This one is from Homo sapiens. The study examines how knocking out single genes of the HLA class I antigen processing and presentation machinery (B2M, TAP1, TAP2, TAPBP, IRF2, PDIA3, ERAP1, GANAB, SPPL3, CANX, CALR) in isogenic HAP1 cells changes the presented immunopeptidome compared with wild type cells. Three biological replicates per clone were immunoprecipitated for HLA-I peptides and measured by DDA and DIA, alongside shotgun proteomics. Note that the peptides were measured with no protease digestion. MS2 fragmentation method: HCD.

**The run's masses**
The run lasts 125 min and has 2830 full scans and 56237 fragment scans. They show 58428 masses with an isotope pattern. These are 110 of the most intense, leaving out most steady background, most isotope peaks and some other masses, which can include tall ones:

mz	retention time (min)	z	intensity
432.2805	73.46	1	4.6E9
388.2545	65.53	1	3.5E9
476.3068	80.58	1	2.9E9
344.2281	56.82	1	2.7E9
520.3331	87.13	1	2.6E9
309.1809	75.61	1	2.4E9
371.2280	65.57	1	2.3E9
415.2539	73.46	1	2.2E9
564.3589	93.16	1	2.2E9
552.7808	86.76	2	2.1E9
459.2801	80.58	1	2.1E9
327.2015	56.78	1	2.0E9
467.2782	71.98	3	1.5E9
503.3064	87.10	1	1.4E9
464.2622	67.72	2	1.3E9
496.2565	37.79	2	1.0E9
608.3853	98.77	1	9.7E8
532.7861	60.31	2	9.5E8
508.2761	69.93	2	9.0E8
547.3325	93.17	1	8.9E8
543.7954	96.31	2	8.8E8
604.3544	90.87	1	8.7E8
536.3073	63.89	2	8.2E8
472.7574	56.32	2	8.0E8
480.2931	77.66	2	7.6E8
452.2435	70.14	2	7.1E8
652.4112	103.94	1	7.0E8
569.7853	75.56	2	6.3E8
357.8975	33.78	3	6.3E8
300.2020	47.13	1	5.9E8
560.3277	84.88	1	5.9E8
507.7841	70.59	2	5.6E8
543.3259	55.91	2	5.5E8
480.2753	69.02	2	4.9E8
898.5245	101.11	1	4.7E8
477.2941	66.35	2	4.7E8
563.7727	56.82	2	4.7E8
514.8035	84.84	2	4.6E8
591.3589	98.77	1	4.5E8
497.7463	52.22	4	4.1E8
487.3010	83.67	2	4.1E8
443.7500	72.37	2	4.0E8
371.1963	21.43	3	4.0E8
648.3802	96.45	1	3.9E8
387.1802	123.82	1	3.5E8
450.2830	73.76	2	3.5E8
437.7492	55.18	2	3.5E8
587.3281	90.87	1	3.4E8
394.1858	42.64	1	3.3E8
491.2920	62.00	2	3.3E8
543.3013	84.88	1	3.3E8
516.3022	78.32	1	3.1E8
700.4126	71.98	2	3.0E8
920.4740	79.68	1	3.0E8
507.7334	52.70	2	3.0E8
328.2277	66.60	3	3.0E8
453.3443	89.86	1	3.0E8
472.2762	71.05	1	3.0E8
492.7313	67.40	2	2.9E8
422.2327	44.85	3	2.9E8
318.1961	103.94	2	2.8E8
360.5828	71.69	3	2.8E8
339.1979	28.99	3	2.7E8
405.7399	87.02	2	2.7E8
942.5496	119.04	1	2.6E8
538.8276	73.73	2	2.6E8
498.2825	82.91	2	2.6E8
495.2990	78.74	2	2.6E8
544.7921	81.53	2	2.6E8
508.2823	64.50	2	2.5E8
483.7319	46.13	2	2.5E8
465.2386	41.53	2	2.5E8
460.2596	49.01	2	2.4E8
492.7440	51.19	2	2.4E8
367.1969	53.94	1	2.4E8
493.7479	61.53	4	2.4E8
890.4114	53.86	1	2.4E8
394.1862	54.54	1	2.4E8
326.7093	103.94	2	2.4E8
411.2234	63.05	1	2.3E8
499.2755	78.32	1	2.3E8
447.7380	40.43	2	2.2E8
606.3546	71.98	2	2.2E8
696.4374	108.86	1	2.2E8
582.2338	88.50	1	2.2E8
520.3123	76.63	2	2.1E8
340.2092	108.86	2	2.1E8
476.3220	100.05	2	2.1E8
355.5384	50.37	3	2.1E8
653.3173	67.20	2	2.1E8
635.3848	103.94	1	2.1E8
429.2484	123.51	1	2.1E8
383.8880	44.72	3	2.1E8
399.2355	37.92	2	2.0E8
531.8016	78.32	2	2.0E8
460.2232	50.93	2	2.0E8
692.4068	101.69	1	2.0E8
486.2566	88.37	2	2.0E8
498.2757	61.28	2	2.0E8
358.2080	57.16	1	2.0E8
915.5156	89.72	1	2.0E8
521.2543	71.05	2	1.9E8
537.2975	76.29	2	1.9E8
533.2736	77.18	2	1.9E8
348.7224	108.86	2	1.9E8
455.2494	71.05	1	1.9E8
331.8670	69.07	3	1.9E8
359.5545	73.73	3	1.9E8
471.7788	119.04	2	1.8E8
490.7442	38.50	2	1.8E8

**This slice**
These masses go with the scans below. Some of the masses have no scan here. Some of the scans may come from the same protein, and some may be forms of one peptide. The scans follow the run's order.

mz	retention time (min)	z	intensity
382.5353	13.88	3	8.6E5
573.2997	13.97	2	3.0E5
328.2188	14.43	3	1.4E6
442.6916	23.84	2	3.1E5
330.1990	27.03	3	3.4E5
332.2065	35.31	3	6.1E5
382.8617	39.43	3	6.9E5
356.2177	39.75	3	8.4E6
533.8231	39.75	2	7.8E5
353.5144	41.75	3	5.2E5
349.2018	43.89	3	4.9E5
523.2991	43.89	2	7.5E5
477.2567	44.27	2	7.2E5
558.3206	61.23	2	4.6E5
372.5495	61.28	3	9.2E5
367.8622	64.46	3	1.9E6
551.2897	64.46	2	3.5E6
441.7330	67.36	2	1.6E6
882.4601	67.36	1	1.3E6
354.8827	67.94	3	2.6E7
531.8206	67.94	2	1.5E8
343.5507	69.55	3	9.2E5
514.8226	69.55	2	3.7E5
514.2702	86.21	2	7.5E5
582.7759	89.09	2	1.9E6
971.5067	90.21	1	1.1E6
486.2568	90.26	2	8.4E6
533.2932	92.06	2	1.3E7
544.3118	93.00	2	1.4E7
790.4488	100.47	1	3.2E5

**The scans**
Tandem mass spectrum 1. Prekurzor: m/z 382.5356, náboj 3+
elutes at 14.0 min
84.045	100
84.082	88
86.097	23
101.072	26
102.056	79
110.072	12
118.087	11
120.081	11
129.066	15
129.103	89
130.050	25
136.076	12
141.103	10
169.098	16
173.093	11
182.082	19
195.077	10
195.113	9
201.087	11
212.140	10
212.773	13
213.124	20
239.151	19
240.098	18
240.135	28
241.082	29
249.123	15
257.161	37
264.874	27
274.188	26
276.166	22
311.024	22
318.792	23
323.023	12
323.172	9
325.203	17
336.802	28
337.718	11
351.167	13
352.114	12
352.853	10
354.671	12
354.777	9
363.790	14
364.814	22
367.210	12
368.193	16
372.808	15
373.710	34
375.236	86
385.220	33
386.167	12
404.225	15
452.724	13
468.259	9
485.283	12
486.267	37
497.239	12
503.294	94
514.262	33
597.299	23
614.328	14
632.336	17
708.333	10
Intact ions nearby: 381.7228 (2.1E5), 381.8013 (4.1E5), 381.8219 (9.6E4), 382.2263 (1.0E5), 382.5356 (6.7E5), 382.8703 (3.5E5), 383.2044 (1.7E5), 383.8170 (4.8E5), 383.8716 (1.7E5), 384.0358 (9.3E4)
Candidate: KQQEEQTRV
Assignment confidence: very high
Interpreted peaks: 84.045: imm. E-18 | 84.082: imm. K-17 | 101.072: imm. Q | 102.056: imm. E | 118.087: y1 | 239.151: b2-18 | 240.135: b2-17 | 249.123: b4-17(2+) | 257.161: b2 | 274.188: y2 | 367.210: b3-18 | 368.193: b3-17 | 375.236: y3 | 385.220: b3 | 386.167: int QQE | 485.283: y4-18 | 486.267: y4-17 | 497.239: b4-17 | 503.294: y4 | 514.262: b4 | 614.328: y5-18 | 632.336: y5

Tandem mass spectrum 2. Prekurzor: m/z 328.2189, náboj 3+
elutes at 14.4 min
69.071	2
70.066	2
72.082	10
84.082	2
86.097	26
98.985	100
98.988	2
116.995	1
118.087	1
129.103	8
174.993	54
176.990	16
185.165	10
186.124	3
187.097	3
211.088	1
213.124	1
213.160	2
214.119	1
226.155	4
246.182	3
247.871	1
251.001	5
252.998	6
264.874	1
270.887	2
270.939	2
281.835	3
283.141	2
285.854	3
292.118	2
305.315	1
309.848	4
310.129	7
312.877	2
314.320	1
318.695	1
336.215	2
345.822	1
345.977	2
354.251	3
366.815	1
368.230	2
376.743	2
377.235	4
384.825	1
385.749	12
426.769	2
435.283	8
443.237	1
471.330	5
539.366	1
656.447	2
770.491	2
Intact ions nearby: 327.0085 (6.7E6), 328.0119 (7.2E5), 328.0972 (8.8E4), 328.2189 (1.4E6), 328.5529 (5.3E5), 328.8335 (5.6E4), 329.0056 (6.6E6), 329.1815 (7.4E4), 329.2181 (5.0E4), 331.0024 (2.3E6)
Candidate: IVNGKPKKV
Assignment confidence: very high
Interpreted peaks: 70.066: imm. P | 72.082: imm. V | 84.082: imm. K-17 | 86.097: imm. L/I | 118.087: y1 | 185.165: a2 | 213.160: b2 | 246.182: y2 | 354.251: int KPK | 377.235: y7-17(2+) | 385.749: y7(2+) | 426.769: y8-17(2+) | 435.283: y8(2+) | 471.330: y4 | 656.447: y6 | 770.491: y7

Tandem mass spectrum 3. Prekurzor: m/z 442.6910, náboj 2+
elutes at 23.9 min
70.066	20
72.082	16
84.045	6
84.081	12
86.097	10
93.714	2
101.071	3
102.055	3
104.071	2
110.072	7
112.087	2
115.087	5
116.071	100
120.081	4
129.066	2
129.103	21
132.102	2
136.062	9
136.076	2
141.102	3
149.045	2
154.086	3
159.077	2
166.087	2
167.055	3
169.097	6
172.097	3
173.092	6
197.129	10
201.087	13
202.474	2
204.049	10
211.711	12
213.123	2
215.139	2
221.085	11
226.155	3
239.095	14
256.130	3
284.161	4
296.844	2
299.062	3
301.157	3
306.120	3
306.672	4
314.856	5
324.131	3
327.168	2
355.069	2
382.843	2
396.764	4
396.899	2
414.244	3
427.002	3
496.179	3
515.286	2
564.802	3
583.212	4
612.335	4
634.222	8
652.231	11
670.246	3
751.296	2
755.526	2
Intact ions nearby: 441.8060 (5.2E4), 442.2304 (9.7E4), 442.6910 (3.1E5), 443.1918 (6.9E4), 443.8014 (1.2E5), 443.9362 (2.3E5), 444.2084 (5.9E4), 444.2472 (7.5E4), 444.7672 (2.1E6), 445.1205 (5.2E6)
Candidate: GEHGDSSVP
Assignment confidence: very high
Interpreted peaks: 70.066: imm. P | 72.082: imm. V | 84.045: imm. E-18 | 102.055: imm. E | 110.072: imm. H | 116.071: y1 | 159.077: a2 | 197.129: y2-18 | 215.139: y2 | 284.161: y3-18 | 306.120: b3-18 | 324.131: b3 | 496.179: b5 | 583.212: b6 | 652.231: b7-18 | 670.246: b7 | 751.296: b8-18

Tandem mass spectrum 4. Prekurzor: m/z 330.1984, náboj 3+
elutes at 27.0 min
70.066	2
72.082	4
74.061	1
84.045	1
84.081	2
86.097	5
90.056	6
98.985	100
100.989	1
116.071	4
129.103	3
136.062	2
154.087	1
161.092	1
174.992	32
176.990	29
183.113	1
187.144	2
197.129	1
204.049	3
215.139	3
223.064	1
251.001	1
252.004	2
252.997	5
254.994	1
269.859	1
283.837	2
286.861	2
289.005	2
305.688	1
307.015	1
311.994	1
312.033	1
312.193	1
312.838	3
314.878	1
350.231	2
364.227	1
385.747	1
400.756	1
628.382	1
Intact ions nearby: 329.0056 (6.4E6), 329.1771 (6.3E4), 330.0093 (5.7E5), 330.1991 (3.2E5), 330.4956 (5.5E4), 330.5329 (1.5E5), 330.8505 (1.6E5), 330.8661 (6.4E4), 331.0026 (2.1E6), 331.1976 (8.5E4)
Candidate: RLTKEVTAA
Assignment confidence: high
Interpreted peaks: 72.082: imm. V | 74.061: imm. T | 84.045: imm. E-18 | 84.081: imm. K-17 | 86.097: imm. L/I | 90.056: y1 | 161.092: y2 | 305.688: b5-18(2+) | 364.227: b6(2+) | 628.382: b5

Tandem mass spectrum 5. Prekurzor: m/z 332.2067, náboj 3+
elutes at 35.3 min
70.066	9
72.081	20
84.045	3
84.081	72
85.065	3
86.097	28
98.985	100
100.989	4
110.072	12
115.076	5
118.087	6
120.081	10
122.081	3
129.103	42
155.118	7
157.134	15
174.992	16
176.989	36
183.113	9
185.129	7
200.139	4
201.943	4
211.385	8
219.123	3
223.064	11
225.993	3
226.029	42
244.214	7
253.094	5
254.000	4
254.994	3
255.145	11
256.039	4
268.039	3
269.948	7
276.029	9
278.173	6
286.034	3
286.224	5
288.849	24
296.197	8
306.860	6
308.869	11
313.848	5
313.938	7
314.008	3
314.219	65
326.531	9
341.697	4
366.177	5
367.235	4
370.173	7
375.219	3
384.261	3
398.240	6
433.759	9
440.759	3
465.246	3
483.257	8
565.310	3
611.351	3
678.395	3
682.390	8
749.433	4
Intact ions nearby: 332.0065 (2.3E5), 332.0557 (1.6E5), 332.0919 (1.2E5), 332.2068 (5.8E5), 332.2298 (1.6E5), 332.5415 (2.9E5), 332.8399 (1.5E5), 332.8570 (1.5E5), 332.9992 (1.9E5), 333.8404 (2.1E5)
Candidate: KALAKLDHV
Assignment confidence: very high
Interpreted peaks: 72.081: imm. V | 84.081: imm. K-17 | 86.097: imm. L/I | 110.072: imm. H | 118.087: y1 | 183.113: b2-17 | 200.139: b2 | 255.145: y2 | 296.197: b3-17 | 326.531: precursor-17(3+) | 341.697: y6(2+) | 366.177: int LDH | 367.235: b4-17 | 370.173: y3 | 384.261: b4 | 398.240: y7(2+) | 433.759: y8(2+) | 465.246: y4-18 | 483.257: y4 | 611.351: y5 | 682.390: y6

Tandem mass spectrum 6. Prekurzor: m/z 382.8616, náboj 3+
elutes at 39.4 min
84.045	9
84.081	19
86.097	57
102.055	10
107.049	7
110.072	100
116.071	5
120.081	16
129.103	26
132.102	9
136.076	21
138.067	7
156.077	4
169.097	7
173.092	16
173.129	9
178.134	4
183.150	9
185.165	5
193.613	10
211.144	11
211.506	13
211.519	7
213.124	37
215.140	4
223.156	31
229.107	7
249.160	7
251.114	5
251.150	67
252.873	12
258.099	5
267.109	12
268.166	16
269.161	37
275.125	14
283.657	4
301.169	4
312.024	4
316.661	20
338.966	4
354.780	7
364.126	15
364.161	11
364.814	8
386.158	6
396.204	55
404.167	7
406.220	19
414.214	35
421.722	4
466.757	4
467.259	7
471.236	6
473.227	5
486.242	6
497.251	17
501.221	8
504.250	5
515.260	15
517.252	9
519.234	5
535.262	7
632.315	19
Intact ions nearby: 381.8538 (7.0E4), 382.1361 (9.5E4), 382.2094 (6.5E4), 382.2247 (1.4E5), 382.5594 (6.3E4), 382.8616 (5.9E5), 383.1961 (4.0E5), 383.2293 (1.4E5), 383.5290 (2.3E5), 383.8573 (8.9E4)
Candidate: HLYTPEHHL
Assignment confidence: very high
Interpreted peaks: 84.045: imm. E-18 | 86.097: imm. L/I | 102.055: imm. E | 110.072: imm. H | 132.102: y1 | 136.076: imm. Y | 223.156: a2 | 251.150: b2 | 267.109: int EH | 269.161: y2 | 275.125: int HH | 316.661: y5(2+) | 364.161: int PEH | 386.158: int EHH-18 | 396.204: b3-18 | 404.167: int EHH | 406.220: y3 | 414.214: b3 | 497.251: b4-18 | 501.221: int PEHH | 515.260: b4 | 517.252: y4-18 | 535.262: y4 | 632.315: y5

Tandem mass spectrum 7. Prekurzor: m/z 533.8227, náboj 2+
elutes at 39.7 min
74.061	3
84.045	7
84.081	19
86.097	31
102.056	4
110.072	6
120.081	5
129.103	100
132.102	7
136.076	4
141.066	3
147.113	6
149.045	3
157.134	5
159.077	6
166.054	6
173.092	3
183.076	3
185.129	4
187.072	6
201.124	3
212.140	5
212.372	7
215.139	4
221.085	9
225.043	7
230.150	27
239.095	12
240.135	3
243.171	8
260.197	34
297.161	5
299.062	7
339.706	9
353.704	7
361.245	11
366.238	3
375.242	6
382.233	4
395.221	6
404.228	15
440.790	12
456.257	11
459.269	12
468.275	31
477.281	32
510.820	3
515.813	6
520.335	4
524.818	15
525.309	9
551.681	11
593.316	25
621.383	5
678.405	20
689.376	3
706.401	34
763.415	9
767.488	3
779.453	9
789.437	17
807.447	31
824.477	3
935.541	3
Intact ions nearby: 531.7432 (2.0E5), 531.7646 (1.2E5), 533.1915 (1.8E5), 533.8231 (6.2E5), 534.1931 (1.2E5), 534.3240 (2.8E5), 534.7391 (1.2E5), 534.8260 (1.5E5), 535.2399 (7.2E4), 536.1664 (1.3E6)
Candidate: GELRHITKL
Assignment confidence: very high
Interpreted peaks: 74.061: imm. T | 84.045: imm. E-18 | 84.081: imm. K-17 | 86.097: imm. L/I | 102.056: imm. E | 110.072: imm. H | 132.102: y1 | 159.077: a2 | 187.072: b2 | 212.140: int TK-18 | 215.139: int IT | 230.150: int TK | 243.171: y2-17 | 260.197: y2 | 297.161: b5(2+) | 353.704: b6(2+) | 361.245: y3 | 375.242: y6-18(2+) | 395.221: b7-18(2+) | 404.228: b7(2+) | 440.790: y7(2+) | 456.257: b4 | 459.269: b8-18(2+) | 468.275: b8(2+) | 520.335: int LRHI | 524.818: precursor-18(2+) | 525.309: precursor-17(2+) | 593.316: b5 | 678.405: a6 | 689.376: b6-17 | 706.401: b6 | 767.488: y6 | 779.453: a7 | 789.437: b7-18 | 807.447: b7 | 935.541: b8

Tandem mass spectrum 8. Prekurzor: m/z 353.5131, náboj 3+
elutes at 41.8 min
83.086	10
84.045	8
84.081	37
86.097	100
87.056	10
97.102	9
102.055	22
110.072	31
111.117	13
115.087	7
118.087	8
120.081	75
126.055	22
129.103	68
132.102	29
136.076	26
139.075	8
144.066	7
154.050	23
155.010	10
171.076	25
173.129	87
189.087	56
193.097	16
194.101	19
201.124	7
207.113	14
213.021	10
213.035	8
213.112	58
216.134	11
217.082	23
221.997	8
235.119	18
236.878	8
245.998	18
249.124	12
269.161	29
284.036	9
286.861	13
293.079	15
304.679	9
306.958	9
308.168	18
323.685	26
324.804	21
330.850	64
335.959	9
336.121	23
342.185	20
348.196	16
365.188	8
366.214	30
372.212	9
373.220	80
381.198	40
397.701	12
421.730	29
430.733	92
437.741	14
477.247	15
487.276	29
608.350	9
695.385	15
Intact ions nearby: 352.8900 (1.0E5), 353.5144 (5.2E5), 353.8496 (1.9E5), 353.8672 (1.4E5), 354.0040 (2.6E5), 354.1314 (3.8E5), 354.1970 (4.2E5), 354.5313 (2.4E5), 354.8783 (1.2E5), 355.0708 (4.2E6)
Candidate: SEFSKNPHI
Assignment confidence: very high
Interpreted peaks: 84.045: imm. E-18 | 84.081: imm. K-17 | 86.097: imm. L/I | 87.056: imm. N | 102.055: imm. E | 110.072: imm. H | 120.081: imm. F | 132.102: y1 | 189.087: a2 | 217.082: b2 | 269.161: y2 | 304.679: y5(2+) | 348.196: y6(2+) | 366.214: y3 | 421.730: y7(2+) | 477.247: y8-18(2+) | 608.350: y5 | 695.385: y6

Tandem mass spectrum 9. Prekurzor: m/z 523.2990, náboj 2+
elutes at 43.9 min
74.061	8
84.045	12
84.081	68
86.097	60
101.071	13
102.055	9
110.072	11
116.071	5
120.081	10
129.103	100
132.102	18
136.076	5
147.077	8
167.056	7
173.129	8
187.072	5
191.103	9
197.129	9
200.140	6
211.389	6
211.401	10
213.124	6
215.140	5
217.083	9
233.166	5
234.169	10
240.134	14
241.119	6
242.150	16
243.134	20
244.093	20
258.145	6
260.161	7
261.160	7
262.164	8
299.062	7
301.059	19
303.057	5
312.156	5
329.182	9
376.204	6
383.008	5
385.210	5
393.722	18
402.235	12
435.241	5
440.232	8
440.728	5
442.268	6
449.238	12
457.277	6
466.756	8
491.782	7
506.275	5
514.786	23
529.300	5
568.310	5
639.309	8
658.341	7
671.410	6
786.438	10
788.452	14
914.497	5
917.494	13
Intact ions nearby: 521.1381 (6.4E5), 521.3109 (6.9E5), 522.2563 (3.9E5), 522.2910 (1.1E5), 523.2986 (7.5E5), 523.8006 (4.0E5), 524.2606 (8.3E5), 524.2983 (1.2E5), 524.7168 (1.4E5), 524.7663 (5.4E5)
Candidate: KEAKLTDQL
Assignment confidence: very high
Interpreted peaks: 74.061: imm. T | 84.045: imm. E-18 | 84.081: imm. K-17 | 86.097: imm. L/I | 101.071: imm. Q | 102.055: imm. E | 132.102: y1 | 240.134: b2-18 | 241.119: b2-17 | 242.150: y2-18 | 243.134: y2-17 | 258.145: b2 | 260.161: y2 | 312.156: b3-17 | 329.182: b3 | 385.210: b7-17(2+) | 393.722: b7(2+) | 442.268: int EAKL | 449.238: b8-17(2+) | 457.277: b4 | 514.786: precursor-17(2+) | 671.410: b6 | 786.438: b7 | 788.452: y7 | 914.497: b8 | 917.494: y8

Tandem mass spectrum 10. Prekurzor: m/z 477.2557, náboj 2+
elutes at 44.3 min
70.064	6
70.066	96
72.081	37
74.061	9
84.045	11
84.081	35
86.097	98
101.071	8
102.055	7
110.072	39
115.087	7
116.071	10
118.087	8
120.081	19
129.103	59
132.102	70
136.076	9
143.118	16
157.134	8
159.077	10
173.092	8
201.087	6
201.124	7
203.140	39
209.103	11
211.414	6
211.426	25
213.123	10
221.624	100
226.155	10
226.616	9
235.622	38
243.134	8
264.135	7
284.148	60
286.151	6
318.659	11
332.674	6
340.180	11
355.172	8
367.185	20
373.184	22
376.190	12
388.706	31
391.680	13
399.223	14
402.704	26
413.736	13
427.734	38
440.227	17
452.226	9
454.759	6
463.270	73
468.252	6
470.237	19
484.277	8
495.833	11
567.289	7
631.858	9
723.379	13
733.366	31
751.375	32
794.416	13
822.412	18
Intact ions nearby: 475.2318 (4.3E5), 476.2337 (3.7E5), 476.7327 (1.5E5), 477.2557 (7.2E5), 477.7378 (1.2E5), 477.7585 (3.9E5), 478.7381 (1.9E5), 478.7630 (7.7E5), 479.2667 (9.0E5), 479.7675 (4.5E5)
Candidate: RESPPPSAL
Assignment confidence: very high
Interpreted peaks: 70.066: imm. P | 84.045: imm. E-18 | 86.097: imm. L/I | 102.055: imm. E | 132.102: y1 | 159.077: int SA | 203.140: y2 | 226.616: b4-18(2+) | 235.622: b4(2+) | 284.148: b5(2+) | 286.151: b2 | 332.674: b6(2+) | 355.172: b3-18 | 367.185: b7-18(2+) | 373.184: b3 | 376.190: b7(2+) | 402.704: b8-18(2+) | 452.226: b4-18 | 468.252: precursor-18(2+) | 470.237: b4 | 484.277: y5 | 567.289: b5 | 723.379: a7 | 733.366: b7-18 | 751.375: b7 | 794.416: a8 | 822.412: b8

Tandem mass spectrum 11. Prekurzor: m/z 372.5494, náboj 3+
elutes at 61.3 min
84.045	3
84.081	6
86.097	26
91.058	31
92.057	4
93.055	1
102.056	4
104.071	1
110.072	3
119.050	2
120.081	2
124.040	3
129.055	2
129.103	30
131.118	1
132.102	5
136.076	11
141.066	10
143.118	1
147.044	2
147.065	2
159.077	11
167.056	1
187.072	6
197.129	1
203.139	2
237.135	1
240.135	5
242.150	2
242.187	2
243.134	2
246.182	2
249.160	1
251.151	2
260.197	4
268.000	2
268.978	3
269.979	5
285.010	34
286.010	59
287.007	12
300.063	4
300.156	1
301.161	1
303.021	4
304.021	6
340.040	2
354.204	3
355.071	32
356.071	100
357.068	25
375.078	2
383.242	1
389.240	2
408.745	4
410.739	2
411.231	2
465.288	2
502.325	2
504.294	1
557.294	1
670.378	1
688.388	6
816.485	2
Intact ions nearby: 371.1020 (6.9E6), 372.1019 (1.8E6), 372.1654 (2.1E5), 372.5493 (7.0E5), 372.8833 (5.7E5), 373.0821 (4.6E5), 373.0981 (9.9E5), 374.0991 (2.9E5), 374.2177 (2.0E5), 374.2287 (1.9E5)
Candidate: GELKGELEKL
Assignment confidence: high
Interpreted peaks: 84.045: imm. E-18 | 84.081: imm. K-17 | 86.097: imm. L/I | 102.056: imm. E | 132.102: y1 | 159.077: a2 | 187.072: b2 | 242.187: y2-18 | 260.197: y2 | 300.156: b3 | 389.240: y3 | 408.745: y7(2+) | 465.288: y8(2+) | 502.325: y4 | 670.378: y6-18 | 688.388: y6 | 816.485: y7

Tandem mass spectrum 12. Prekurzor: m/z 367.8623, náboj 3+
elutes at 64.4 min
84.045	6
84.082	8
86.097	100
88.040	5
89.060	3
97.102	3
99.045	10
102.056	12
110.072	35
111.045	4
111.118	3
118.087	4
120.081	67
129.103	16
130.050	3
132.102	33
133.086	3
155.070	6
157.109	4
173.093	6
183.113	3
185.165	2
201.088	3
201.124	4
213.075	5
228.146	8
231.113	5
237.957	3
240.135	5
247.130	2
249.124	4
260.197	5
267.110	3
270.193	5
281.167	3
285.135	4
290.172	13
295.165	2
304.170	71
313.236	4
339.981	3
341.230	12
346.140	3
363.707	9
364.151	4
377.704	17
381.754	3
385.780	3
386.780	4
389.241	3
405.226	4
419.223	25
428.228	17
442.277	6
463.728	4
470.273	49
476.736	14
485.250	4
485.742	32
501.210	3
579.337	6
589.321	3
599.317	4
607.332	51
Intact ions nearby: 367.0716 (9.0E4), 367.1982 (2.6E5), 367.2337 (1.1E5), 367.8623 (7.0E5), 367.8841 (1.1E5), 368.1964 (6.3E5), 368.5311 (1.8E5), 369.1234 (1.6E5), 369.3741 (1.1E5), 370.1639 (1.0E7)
Candidate: RALEHFTDL
Assignment confidence: very high
Interpreted peaks: 84.045: imm. E-18 | 86.097: imm. L/I | 88.040: imm. D | 102.056: imm. E | 110.072: imm. H | 120.081: imm. F | 132.102: y1 | 228.146: b2 | 231.113: int FT-18 | 247.130: y2 | 249.124: int FT | 267.110: int EH | 285.135: int HF | 295.165: b5-18(2+) | 304.170: b5(2+) | 313.236: a3 | 341.230: b3 | 346.140: int FTD-18 | 364.151: int FTD | 377.704: b6(2+) | 419.223: b7-18(2+) | 428.228: b7(2+) | 442.277: a4 | 470.273: b4 | 476.736: b8-18(2+) | 485.742: b8(2+) | 501.210: int HFTD | 579.337: a5 | 589.321: b5-18 | 607.332: b5

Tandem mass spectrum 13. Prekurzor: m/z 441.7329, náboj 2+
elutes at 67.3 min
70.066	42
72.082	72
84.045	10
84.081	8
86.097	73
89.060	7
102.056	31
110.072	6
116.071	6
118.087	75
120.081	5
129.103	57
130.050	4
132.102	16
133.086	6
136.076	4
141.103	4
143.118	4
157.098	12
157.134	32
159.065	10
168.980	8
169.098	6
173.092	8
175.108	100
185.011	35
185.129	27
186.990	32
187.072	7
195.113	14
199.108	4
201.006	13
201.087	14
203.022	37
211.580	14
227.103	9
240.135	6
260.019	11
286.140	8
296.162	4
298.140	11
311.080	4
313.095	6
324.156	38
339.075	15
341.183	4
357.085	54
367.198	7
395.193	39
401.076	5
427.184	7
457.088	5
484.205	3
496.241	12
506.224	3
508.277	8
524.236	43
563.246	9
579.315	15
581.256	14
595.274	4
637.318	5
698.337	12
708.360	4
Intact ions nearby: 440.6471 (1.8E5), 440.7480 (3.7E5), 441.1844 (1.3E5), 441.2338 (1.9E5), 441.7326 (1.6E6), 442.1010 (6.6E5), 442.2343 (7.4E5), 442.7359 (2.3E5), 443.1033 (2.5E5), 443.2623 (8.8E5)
Candidate: IAPPEAEGV
Assignment confidence: very high
Interpreted peaks: 70.066: imm. P | 72.082: imm. V | 84.045: imm. E-18 | 86.097: imm. L/I | 102.056: imm. E | 118.087: y1 | 141.103: int AP-28 | 157.098: y2-18 | 157.134: a2 | 169.098: int AP | 173.092: int EA-28 | 175.108: y2 | 185.129: b2 | 187.072: int EG | 195.113: int PP | 199.108: int PE-28 | 201.087: int EA | 227.103: int PE | 286.140: y3-18 | 298.140: int PEA | 324.156: int PPE | 395.193: int APPE | 427.184: int PEAE | 484.205: int PEAEG | 508.277: b5 | 524.236: int PPEAE | 579.315: b6 | 581.256: int PPEAEG | 698.337: y7 | 708.360: b7

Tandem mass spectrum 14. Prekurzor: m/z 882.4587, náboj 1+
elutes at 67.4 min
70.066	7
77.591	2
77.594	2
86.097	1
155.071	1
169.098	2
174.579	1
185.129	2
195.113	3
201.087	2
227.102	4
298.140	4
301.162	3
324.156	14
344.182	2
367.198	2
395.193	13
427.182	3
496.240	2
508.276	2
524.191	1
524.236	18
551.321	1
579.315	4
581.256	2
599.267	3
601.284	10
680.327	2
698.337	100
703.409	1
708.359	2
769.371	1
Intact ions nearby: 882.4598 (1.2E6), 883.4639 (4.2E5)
Same neutral mass as scan 13, in a different charge state and at about the same time. Shared peaks include scan 13's b2, b5, b6, b7 and y7.
Candidate: IAPPEAEGV
Assignment confidence: very high
Interpreted peaks: 70.066: imm. P | 86.097: imm. L/I | 169.098: int AP | 185.129: b2 | 195.113: int PP | 201.087: int EA | 227.102: int PE | 298.140: int PEA | 324.156: int PPE | 395.193: int APPE | 427.182: int PEAE | 508.276: b5 | 524.236: int PPEAE | 551.321: a6 | 579.315: b6 | 581.256: int PPEAEG | 601.284: y6 | 680.327: y7-18 | 698.337: y7 | 708.359: b7 | 769.371: y8

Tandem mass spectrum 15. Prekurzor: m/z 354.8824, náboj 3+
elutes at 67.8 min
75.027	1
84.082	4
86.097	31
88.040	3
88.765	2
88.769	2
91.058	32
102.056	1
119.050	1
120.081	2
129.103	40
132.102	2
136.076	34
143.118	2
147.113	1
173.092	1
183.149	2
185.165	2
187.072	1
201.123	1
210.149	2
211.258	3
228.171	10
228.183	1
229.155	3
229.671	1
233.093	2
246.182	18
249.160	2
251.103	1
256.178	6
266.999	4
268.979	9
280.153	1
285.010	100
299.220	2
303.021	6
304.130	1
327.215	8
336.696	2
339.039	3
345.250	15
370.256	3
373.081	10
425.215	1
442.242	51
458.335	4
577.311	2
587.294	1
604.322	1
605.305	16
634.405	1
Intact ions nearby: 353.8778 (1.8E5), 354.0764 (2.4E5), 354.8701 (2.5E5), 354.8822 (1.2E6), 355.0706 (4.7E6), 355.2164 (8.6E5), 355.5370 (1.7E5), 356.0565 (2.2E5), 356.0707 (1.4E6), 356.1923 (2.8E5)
Candidate: RVADYIVKV
Assignment confidence: very high
Interpreted peaks: 84.082: imm. K-17 | 86.097: imm. L/I | 88.040: imm. D | 136.076: imm. Y | 187.072: int AD | 228.171: y2-18 | 228.183: a2 | 229.155: y2-17 | 229.671: y4(2+) | 246.182: y2 | 256.178: b2 | 299.220: a3 | 327.215: b3 | 345.250: y3 | 425.215: b4-17 | 442.242: b4 | 458.335: y4 | 577.311: a5 | 587.294: b5-18 | 605.305: b5

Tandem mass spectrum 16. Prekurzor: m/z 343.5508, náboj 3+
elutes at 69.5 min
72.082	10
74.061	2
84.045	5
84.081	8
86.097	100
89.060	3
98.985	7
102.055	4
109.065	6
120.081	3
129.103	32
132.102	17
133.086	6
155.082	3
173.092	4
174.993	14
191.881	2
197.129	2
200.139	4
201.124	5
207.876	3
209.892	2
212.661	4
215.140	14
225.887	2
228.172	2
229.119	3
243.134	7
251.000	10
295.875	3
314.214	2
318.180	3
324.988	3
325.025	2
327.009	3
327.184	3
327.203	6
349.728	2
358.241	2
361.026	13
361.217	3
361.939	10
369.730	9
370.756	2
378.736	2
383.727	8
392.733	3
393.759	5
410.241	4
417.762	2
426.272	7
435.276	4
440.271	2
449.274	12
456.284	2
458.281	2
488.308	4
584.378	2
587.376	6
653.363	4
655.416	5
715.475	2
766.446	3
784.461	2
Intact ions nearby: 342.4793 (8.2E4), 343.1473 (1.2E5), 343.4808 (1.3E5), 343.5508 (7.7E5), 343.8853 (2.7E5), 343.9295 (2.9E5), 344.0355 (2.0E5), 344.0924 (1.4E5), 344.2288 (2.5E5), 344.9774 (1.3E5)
Candidate: LEAKVKDLL
Assignment confidence: very high
Interpreted peaks: 72.082: imm. V | 84.045: imm. E-18 | 84.081: imm. K-17 | 86.097: imm. L/I | 102.055: imm. E | 132.102: y1 | 200.139: int AK | 201.124: int DL-28 | 215.140: a2 | 228.172: int KV | 229.119: int DL | 243.134: b2 | 349.728: y6-17(2+) | 358.241: y6(2+) | 383.727: b7-18(2+) | 392.733: b7(2+) | 393.759: y7(2+) | 440.271: b8-18(2+) | 449.274: b8(2+) | 456.284: int VKDL | 458.281: y8(2+) | 488.308: y4 | 587.376: y5 | 715.475: y6 | 766.446: b7-18 | 784.461: b7

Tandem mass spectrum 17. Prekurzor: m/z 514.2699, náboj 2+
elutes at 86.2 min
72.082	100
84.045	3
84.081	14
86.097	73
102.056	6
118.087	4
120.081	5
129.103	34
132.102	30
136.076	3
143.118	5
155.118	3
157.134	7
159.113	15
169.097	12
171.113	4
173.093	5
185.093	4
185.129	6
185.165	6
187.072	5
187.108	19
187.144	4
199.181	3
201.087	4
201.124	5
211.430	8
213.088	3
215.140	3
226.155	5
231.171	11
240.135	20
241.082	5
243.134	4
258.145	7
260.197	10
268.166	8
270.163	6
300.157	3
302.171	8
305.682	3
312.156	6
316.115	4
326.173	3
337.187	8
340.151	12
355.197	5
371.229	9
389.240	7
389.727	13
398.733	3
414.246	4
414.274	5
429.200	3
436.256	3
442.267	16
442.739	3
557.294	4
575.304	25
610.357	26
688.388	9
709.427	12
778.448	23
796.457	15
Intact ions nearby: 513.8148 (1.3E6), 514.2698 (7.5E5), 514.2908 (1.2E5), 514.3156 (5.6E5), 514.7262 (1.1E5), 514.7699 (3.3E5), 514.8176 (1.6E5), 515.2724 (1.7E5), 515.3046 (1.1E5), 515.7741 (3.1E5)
Candidate: (-17.03)-QEVLGEEKL
Assignment confidence: very high
Interpreted peaks: 72.082: imm. V | 84.045: a1 | 84.081: imm. K-17 | 86.097: imm. L/I | 102.056: imm. E | 132.102: y1 | 143.118: int LG-28 | 171.113: int LG | 187.072: int GE | 213.088: a2 | 240.135: int EK-18 | 241.082: b2 | 258.145: int EK | 260.197: y2 | 300.157: int LGE | 312.156: a3 | 316.115: int GEE | 340.151: b3 | 371.229: y3-18 | 389.240: y3 | 429.200: int LGEE | 557.294: y5-18 | 575.304: y5 | 688.388: y6

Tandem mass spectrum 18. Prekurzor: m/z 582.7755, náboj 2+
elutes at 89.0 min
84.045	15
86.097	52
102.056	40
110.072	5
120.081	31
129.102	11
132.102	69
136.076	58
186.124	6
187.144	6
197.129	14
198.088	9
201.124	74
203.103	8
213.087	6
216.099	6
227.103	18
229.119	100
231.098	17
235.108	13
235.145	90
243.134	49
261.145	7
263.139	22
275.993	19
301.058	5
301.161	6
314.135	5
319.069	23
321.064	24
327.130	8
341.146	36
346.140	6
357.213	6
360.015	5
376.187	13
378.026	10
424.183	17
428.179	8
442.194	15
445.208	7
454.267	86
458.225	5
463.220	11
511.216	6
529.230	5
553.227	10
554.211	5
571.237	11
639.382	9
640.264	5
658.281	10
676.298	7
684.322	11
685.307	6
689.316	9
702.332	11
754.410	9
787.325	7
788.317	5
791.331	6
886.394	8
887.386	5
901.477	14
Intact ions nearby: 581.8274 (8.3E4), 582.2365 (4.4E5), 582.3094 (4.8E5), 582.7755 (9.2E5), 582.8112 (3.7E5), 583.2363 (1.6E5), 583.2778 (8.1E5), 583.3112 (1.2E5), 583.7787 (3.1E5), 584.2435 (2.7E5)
Candidate: VEFSPENTEL
Assignment confidence: very high
Interpreted peaks: 84.045: imm. E-18 | 86.097: imm. L/I | 102.056: imm. E | 120.081: imm. F | 132.102: y1 | 201.124: a2 | 229.119: b2 | 243.134: y2-18 | 261.145: y2 | 314.135: int SPE | 341.146: int PEN | 376.187: b3 | 428.179: int SPEN | 442.194: int PENT | 445.208: b4-18 | 458.225: y4-18 | 463.220: b4 | 571.237: int PENTE | 684.322: y6-18 | 685.307: y6-17 | 689.316: b6 | 702.332: y6 | 886.394: b8-18 | 887.386: b8-17

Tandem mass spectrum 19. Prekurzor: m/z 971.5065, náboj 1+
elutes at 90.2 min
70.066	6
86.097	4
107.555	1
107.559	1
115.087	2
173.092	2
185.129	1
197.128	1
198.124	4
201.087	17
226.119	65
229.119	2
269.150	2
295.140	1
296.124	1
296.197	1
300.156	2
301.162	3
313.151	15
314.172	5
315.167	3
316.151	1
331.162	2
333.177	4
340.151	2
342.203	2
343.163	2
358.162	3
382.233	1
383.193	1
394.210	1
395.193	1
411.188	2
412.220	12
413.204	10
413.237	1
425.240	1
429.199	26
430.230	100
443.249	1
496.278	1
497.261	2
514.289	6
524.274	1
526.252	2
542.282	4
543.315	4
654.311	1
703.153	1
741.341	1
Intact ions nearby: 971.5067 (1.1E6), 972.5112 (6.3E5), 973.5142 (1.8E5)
Candidate: AELDIPQSV
Assignment confidence: very high
Interpreted peaks: 70.066: imm. P | 86.097: imm. L/I | 173.092: a2 | 198.124: int PQ-28 | 201.087: b2 | 226.119: int PQ | 229.119: int LD | 295.140: int PQS-18 | 313.151: int PQS | 314.172: b3 | 315.167: y3-18 | 333.177: y3 | 340.151: int ELD-18 | 342.203: int LDI | 358.162: int ELD | 411.188: b4-18 | 412.220: y4-18 | 413.204: y4-17 | 429.199: b4 | 430.230: y4 | 514.289: a5 | 524.274: b5-18 | 542.282: b5 | 543.315: y5

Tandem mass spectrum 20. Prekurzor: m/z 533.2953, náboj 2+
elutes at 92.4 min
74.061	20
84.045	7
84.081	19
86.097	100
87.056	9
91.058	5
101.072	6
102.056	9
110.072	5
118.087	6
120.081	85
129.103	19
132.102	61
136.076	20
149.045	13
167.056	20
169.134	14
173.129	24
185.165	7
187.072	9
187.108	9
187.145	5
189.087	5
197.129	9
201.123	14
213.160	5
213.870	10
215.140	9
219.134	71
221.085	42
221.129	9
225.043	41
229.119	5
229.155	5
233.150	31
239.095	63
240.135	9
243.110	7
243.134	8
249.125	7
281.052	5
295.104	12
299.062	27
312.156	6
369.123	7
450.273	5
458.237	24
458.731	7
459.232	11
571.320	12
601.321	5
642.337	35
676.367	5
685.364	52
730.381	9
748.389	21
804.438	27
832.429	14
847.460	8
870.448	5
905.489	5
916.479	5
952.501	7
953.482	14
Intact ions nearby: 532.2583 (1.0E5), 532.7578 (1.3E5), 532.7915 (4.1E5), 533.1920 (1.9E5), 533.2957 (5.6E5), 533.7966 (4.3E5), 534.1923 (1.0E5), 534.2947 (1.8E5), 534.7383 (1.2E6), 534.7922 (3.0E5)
Candidate: KEIETFVSL
Assignment confidence: high
Interpreted peaks: 74.061: imm. T | 84.045: imm. E-18 | 84.081: imm. K-17 | 86.097: imm. L/I | 102.056: imm. E | 120.081: imm. F | 132.102: y1 | 201.123: y2-18 | 219.134: y2 | 240.135: b2-18 | 459.232: b8-17(2+) | 601.321: b5 | 730.381: b6-18 | 748.389: b6 | 847.460: b7 | 916.479: b8-18
Probably co-isolated: RVSDINFTL/2 at m/z 532.79, with 233.150: y2 | 458.237: b4 | 571.320: b5 | 685.364: b6 | 832.429: b7

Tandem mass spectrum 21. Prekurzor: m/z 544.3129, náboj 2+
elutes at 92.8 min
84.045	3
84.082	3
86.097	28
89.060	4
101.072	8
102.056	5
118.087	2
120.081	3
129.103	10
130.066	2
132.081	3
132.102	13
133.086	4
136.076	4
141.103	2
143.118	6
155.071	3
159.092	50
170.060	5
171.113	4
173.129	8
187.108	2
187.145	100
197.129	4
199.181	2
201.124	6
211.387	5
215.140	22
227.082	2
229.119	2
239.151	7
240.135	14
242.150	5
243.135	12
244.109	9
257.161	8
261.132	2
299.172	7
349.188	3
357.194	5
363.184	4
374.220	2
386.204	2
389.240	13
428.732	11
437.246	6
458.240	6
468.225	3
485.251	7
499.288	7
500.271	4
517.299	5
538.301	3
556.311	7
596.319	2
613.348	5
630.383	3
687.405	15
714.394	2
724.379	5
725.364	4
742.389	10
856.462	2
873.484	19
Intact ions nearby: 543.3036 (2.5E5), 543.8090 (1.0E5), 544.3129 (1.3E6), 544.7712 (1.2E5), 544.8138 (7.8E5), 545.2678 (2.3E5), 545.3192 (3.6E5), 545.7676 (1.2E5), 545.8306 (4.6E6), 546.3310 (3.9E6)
Candidate: TLWGIQKEL
Assignment confidence: very high
Interpreted peaks: 84.045: imm. E-18 | 84.082: imm. K-17 | 86.097: imm. L/I | 101.072: imm. Q | 102.056: imm. E | 132.102: y1 | 143.118: int GI-28 | 159.092: imm. W | 171.113: int GI | 187.145: a2 | 197.129: b2-18 | 215.140: b2 | 242.150: int IQ | 243.135: y2-18 | 244.109: int WG | 257.161: int QK | 299.172: int GIQ | 357.194: int LWG | 386.204: int QKE | 389.240: y3 | 428.732: y7-17(2+) | 437.246: y7(2+) | 458.240: b4 | 485.251: int WGIQ | 499.288: y4-18 | 500.271: y4-17 | 517.299: y4 | 630.383: y5 | 687.405: y6 | 856.462: y7-17 | 873.484: y7

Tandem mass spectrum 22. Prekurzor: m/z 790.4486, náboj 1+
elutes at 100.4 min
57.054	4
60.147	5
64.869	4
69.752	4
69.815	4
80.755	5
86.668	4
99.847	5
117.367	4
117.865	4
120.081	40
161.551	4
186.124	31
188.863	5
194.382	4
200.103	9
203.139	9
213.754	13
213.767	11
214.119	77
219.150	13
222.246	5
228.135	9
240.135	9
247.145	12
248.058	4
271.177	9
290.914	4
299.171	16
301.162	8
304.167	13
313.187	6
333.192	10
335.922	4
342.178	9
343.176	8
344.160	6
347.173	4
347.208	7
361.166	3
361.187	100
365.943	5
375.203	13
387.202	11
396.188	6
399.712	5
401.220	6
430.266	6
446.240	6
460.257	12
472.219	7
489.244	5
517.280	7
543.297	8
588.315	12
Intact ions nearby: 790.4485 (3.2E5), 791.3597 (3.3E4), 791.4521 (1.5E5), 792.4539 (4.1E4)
Candidate: NVFVGAAL
Assignment confidence: high
Interpreted peaks: 120.081: imm. F | 186.124: a2 | 200.103: int GAA | 203.139: y2 | 214.119: b2 | 219.150: int VF-28 | 228.135: int VGA | 247.145: int VF | 299.171: int VGAA | 304.167: int FVG | 313.187: y4-18 | 333.192: a3 | 361.187: b3 | 375.203: int FVGA | 430.266: y5 | 460.257: b4 | 517.280: b5 | 588.315: b6

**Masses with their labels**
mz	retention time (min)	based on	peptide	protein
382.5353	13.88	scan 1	KQQEEQTRV	CEP55
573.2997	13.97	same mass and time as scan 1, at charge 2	KQQEEQTRV	CEP55
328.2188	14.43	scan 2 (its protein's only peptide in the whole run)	IVNGKPKKV	DLX2 (rests on one peptide)
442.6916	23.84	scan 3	GEHGDSSVP	LDHA (or a close relative)
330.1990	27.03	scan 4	RLTKEVTAA	PRPF19
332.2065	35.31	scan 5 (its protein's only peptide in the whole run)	KALAKLDHV	EIF2AK2 (rests on one peptide)
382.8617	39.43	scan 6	HLYTPEHHL	TTI2
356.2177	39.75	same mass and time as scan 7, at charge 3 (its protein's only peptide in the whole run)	GELRHITKL	SRPK2 (rests on one peptide)
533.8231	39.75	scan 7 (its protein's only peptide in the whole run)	GELRHITKL	SRPK2 (rests on one peptide)
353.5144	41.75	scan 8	SEFSKNPHI	IFT80
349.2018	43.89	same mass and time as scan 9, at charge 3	KEAKLTDQL	CLTC (or a close relative)
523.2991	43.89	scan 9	KEAKLTDQL	CLTC (or a close relative)
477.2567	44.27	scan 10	RESPPPSAL	MYPOP
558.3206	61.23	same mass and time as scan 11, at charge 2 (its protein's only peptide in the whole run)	GELKGELEKL	MROH8 (rests on one peptide)
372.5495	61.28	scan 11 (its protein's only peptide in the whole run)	GELKGELEKL	MROH8 (rests on one peptide)
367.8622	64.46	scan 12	RALEHFTDL	CLTC
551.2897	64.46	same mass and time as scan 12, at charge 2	RALEHFTDL	CLTC
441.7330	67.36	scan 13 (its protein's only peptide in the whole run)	IAPPEAEGV	PPTC7 (rests on one peptide)
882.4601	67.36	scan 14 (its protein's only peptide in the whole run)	IAPPEAEGV	PPTC7 (rests on one peptide)
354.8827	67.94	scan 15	RVADYIVKV	SLC10A4
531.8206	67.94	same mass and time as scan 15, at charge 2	RVADYIVKV	SLC10A4
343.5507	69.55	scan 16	LEAKVKDLL	SPECC1L
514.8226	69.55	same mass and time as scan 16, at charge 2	LEAKVKDLL	SPECC1L
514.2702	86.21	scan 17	(-17.03)-QEVLGEEKL	YARS1
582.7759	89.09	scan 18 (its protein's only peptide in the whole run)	VEFSPENTEL	BBS4 (rests on one peptide)
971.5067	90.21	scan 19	AELDIPQSV	CLPTM1
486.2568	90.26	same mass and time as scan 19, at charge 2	AELDIPQSV	CLPTM1
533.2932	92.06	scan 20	KEIETFVSL	ITPR2
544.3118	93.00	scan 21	TLWGIQKEL	LDHA
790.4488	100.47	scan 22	NVFVGAAL	SLC10A4

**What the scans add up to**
- Scans 3 and 21: 2 peptides of L-lactate dehydrogenase A chain (LDHA, P00338). These scans cover residues 191-199 and 322-330 of its 332 residues. 1 of the peptides could also come from a close relative.
- Scans 9 and 12: 2 peptides of Clathrin heavy chain 1 (CLTC, Q00610). These scans cover residues 625-633 and 764-772 of its 1675 residues. 1 of the peptides could also come from a close relative.
- Scans 15 and 22: 2 peptides of Sodium/bile acid cotransporter 4 (SLC10A4, Q96EP9). These scans cover residues 106-113 and 260-268 of its 437 residues.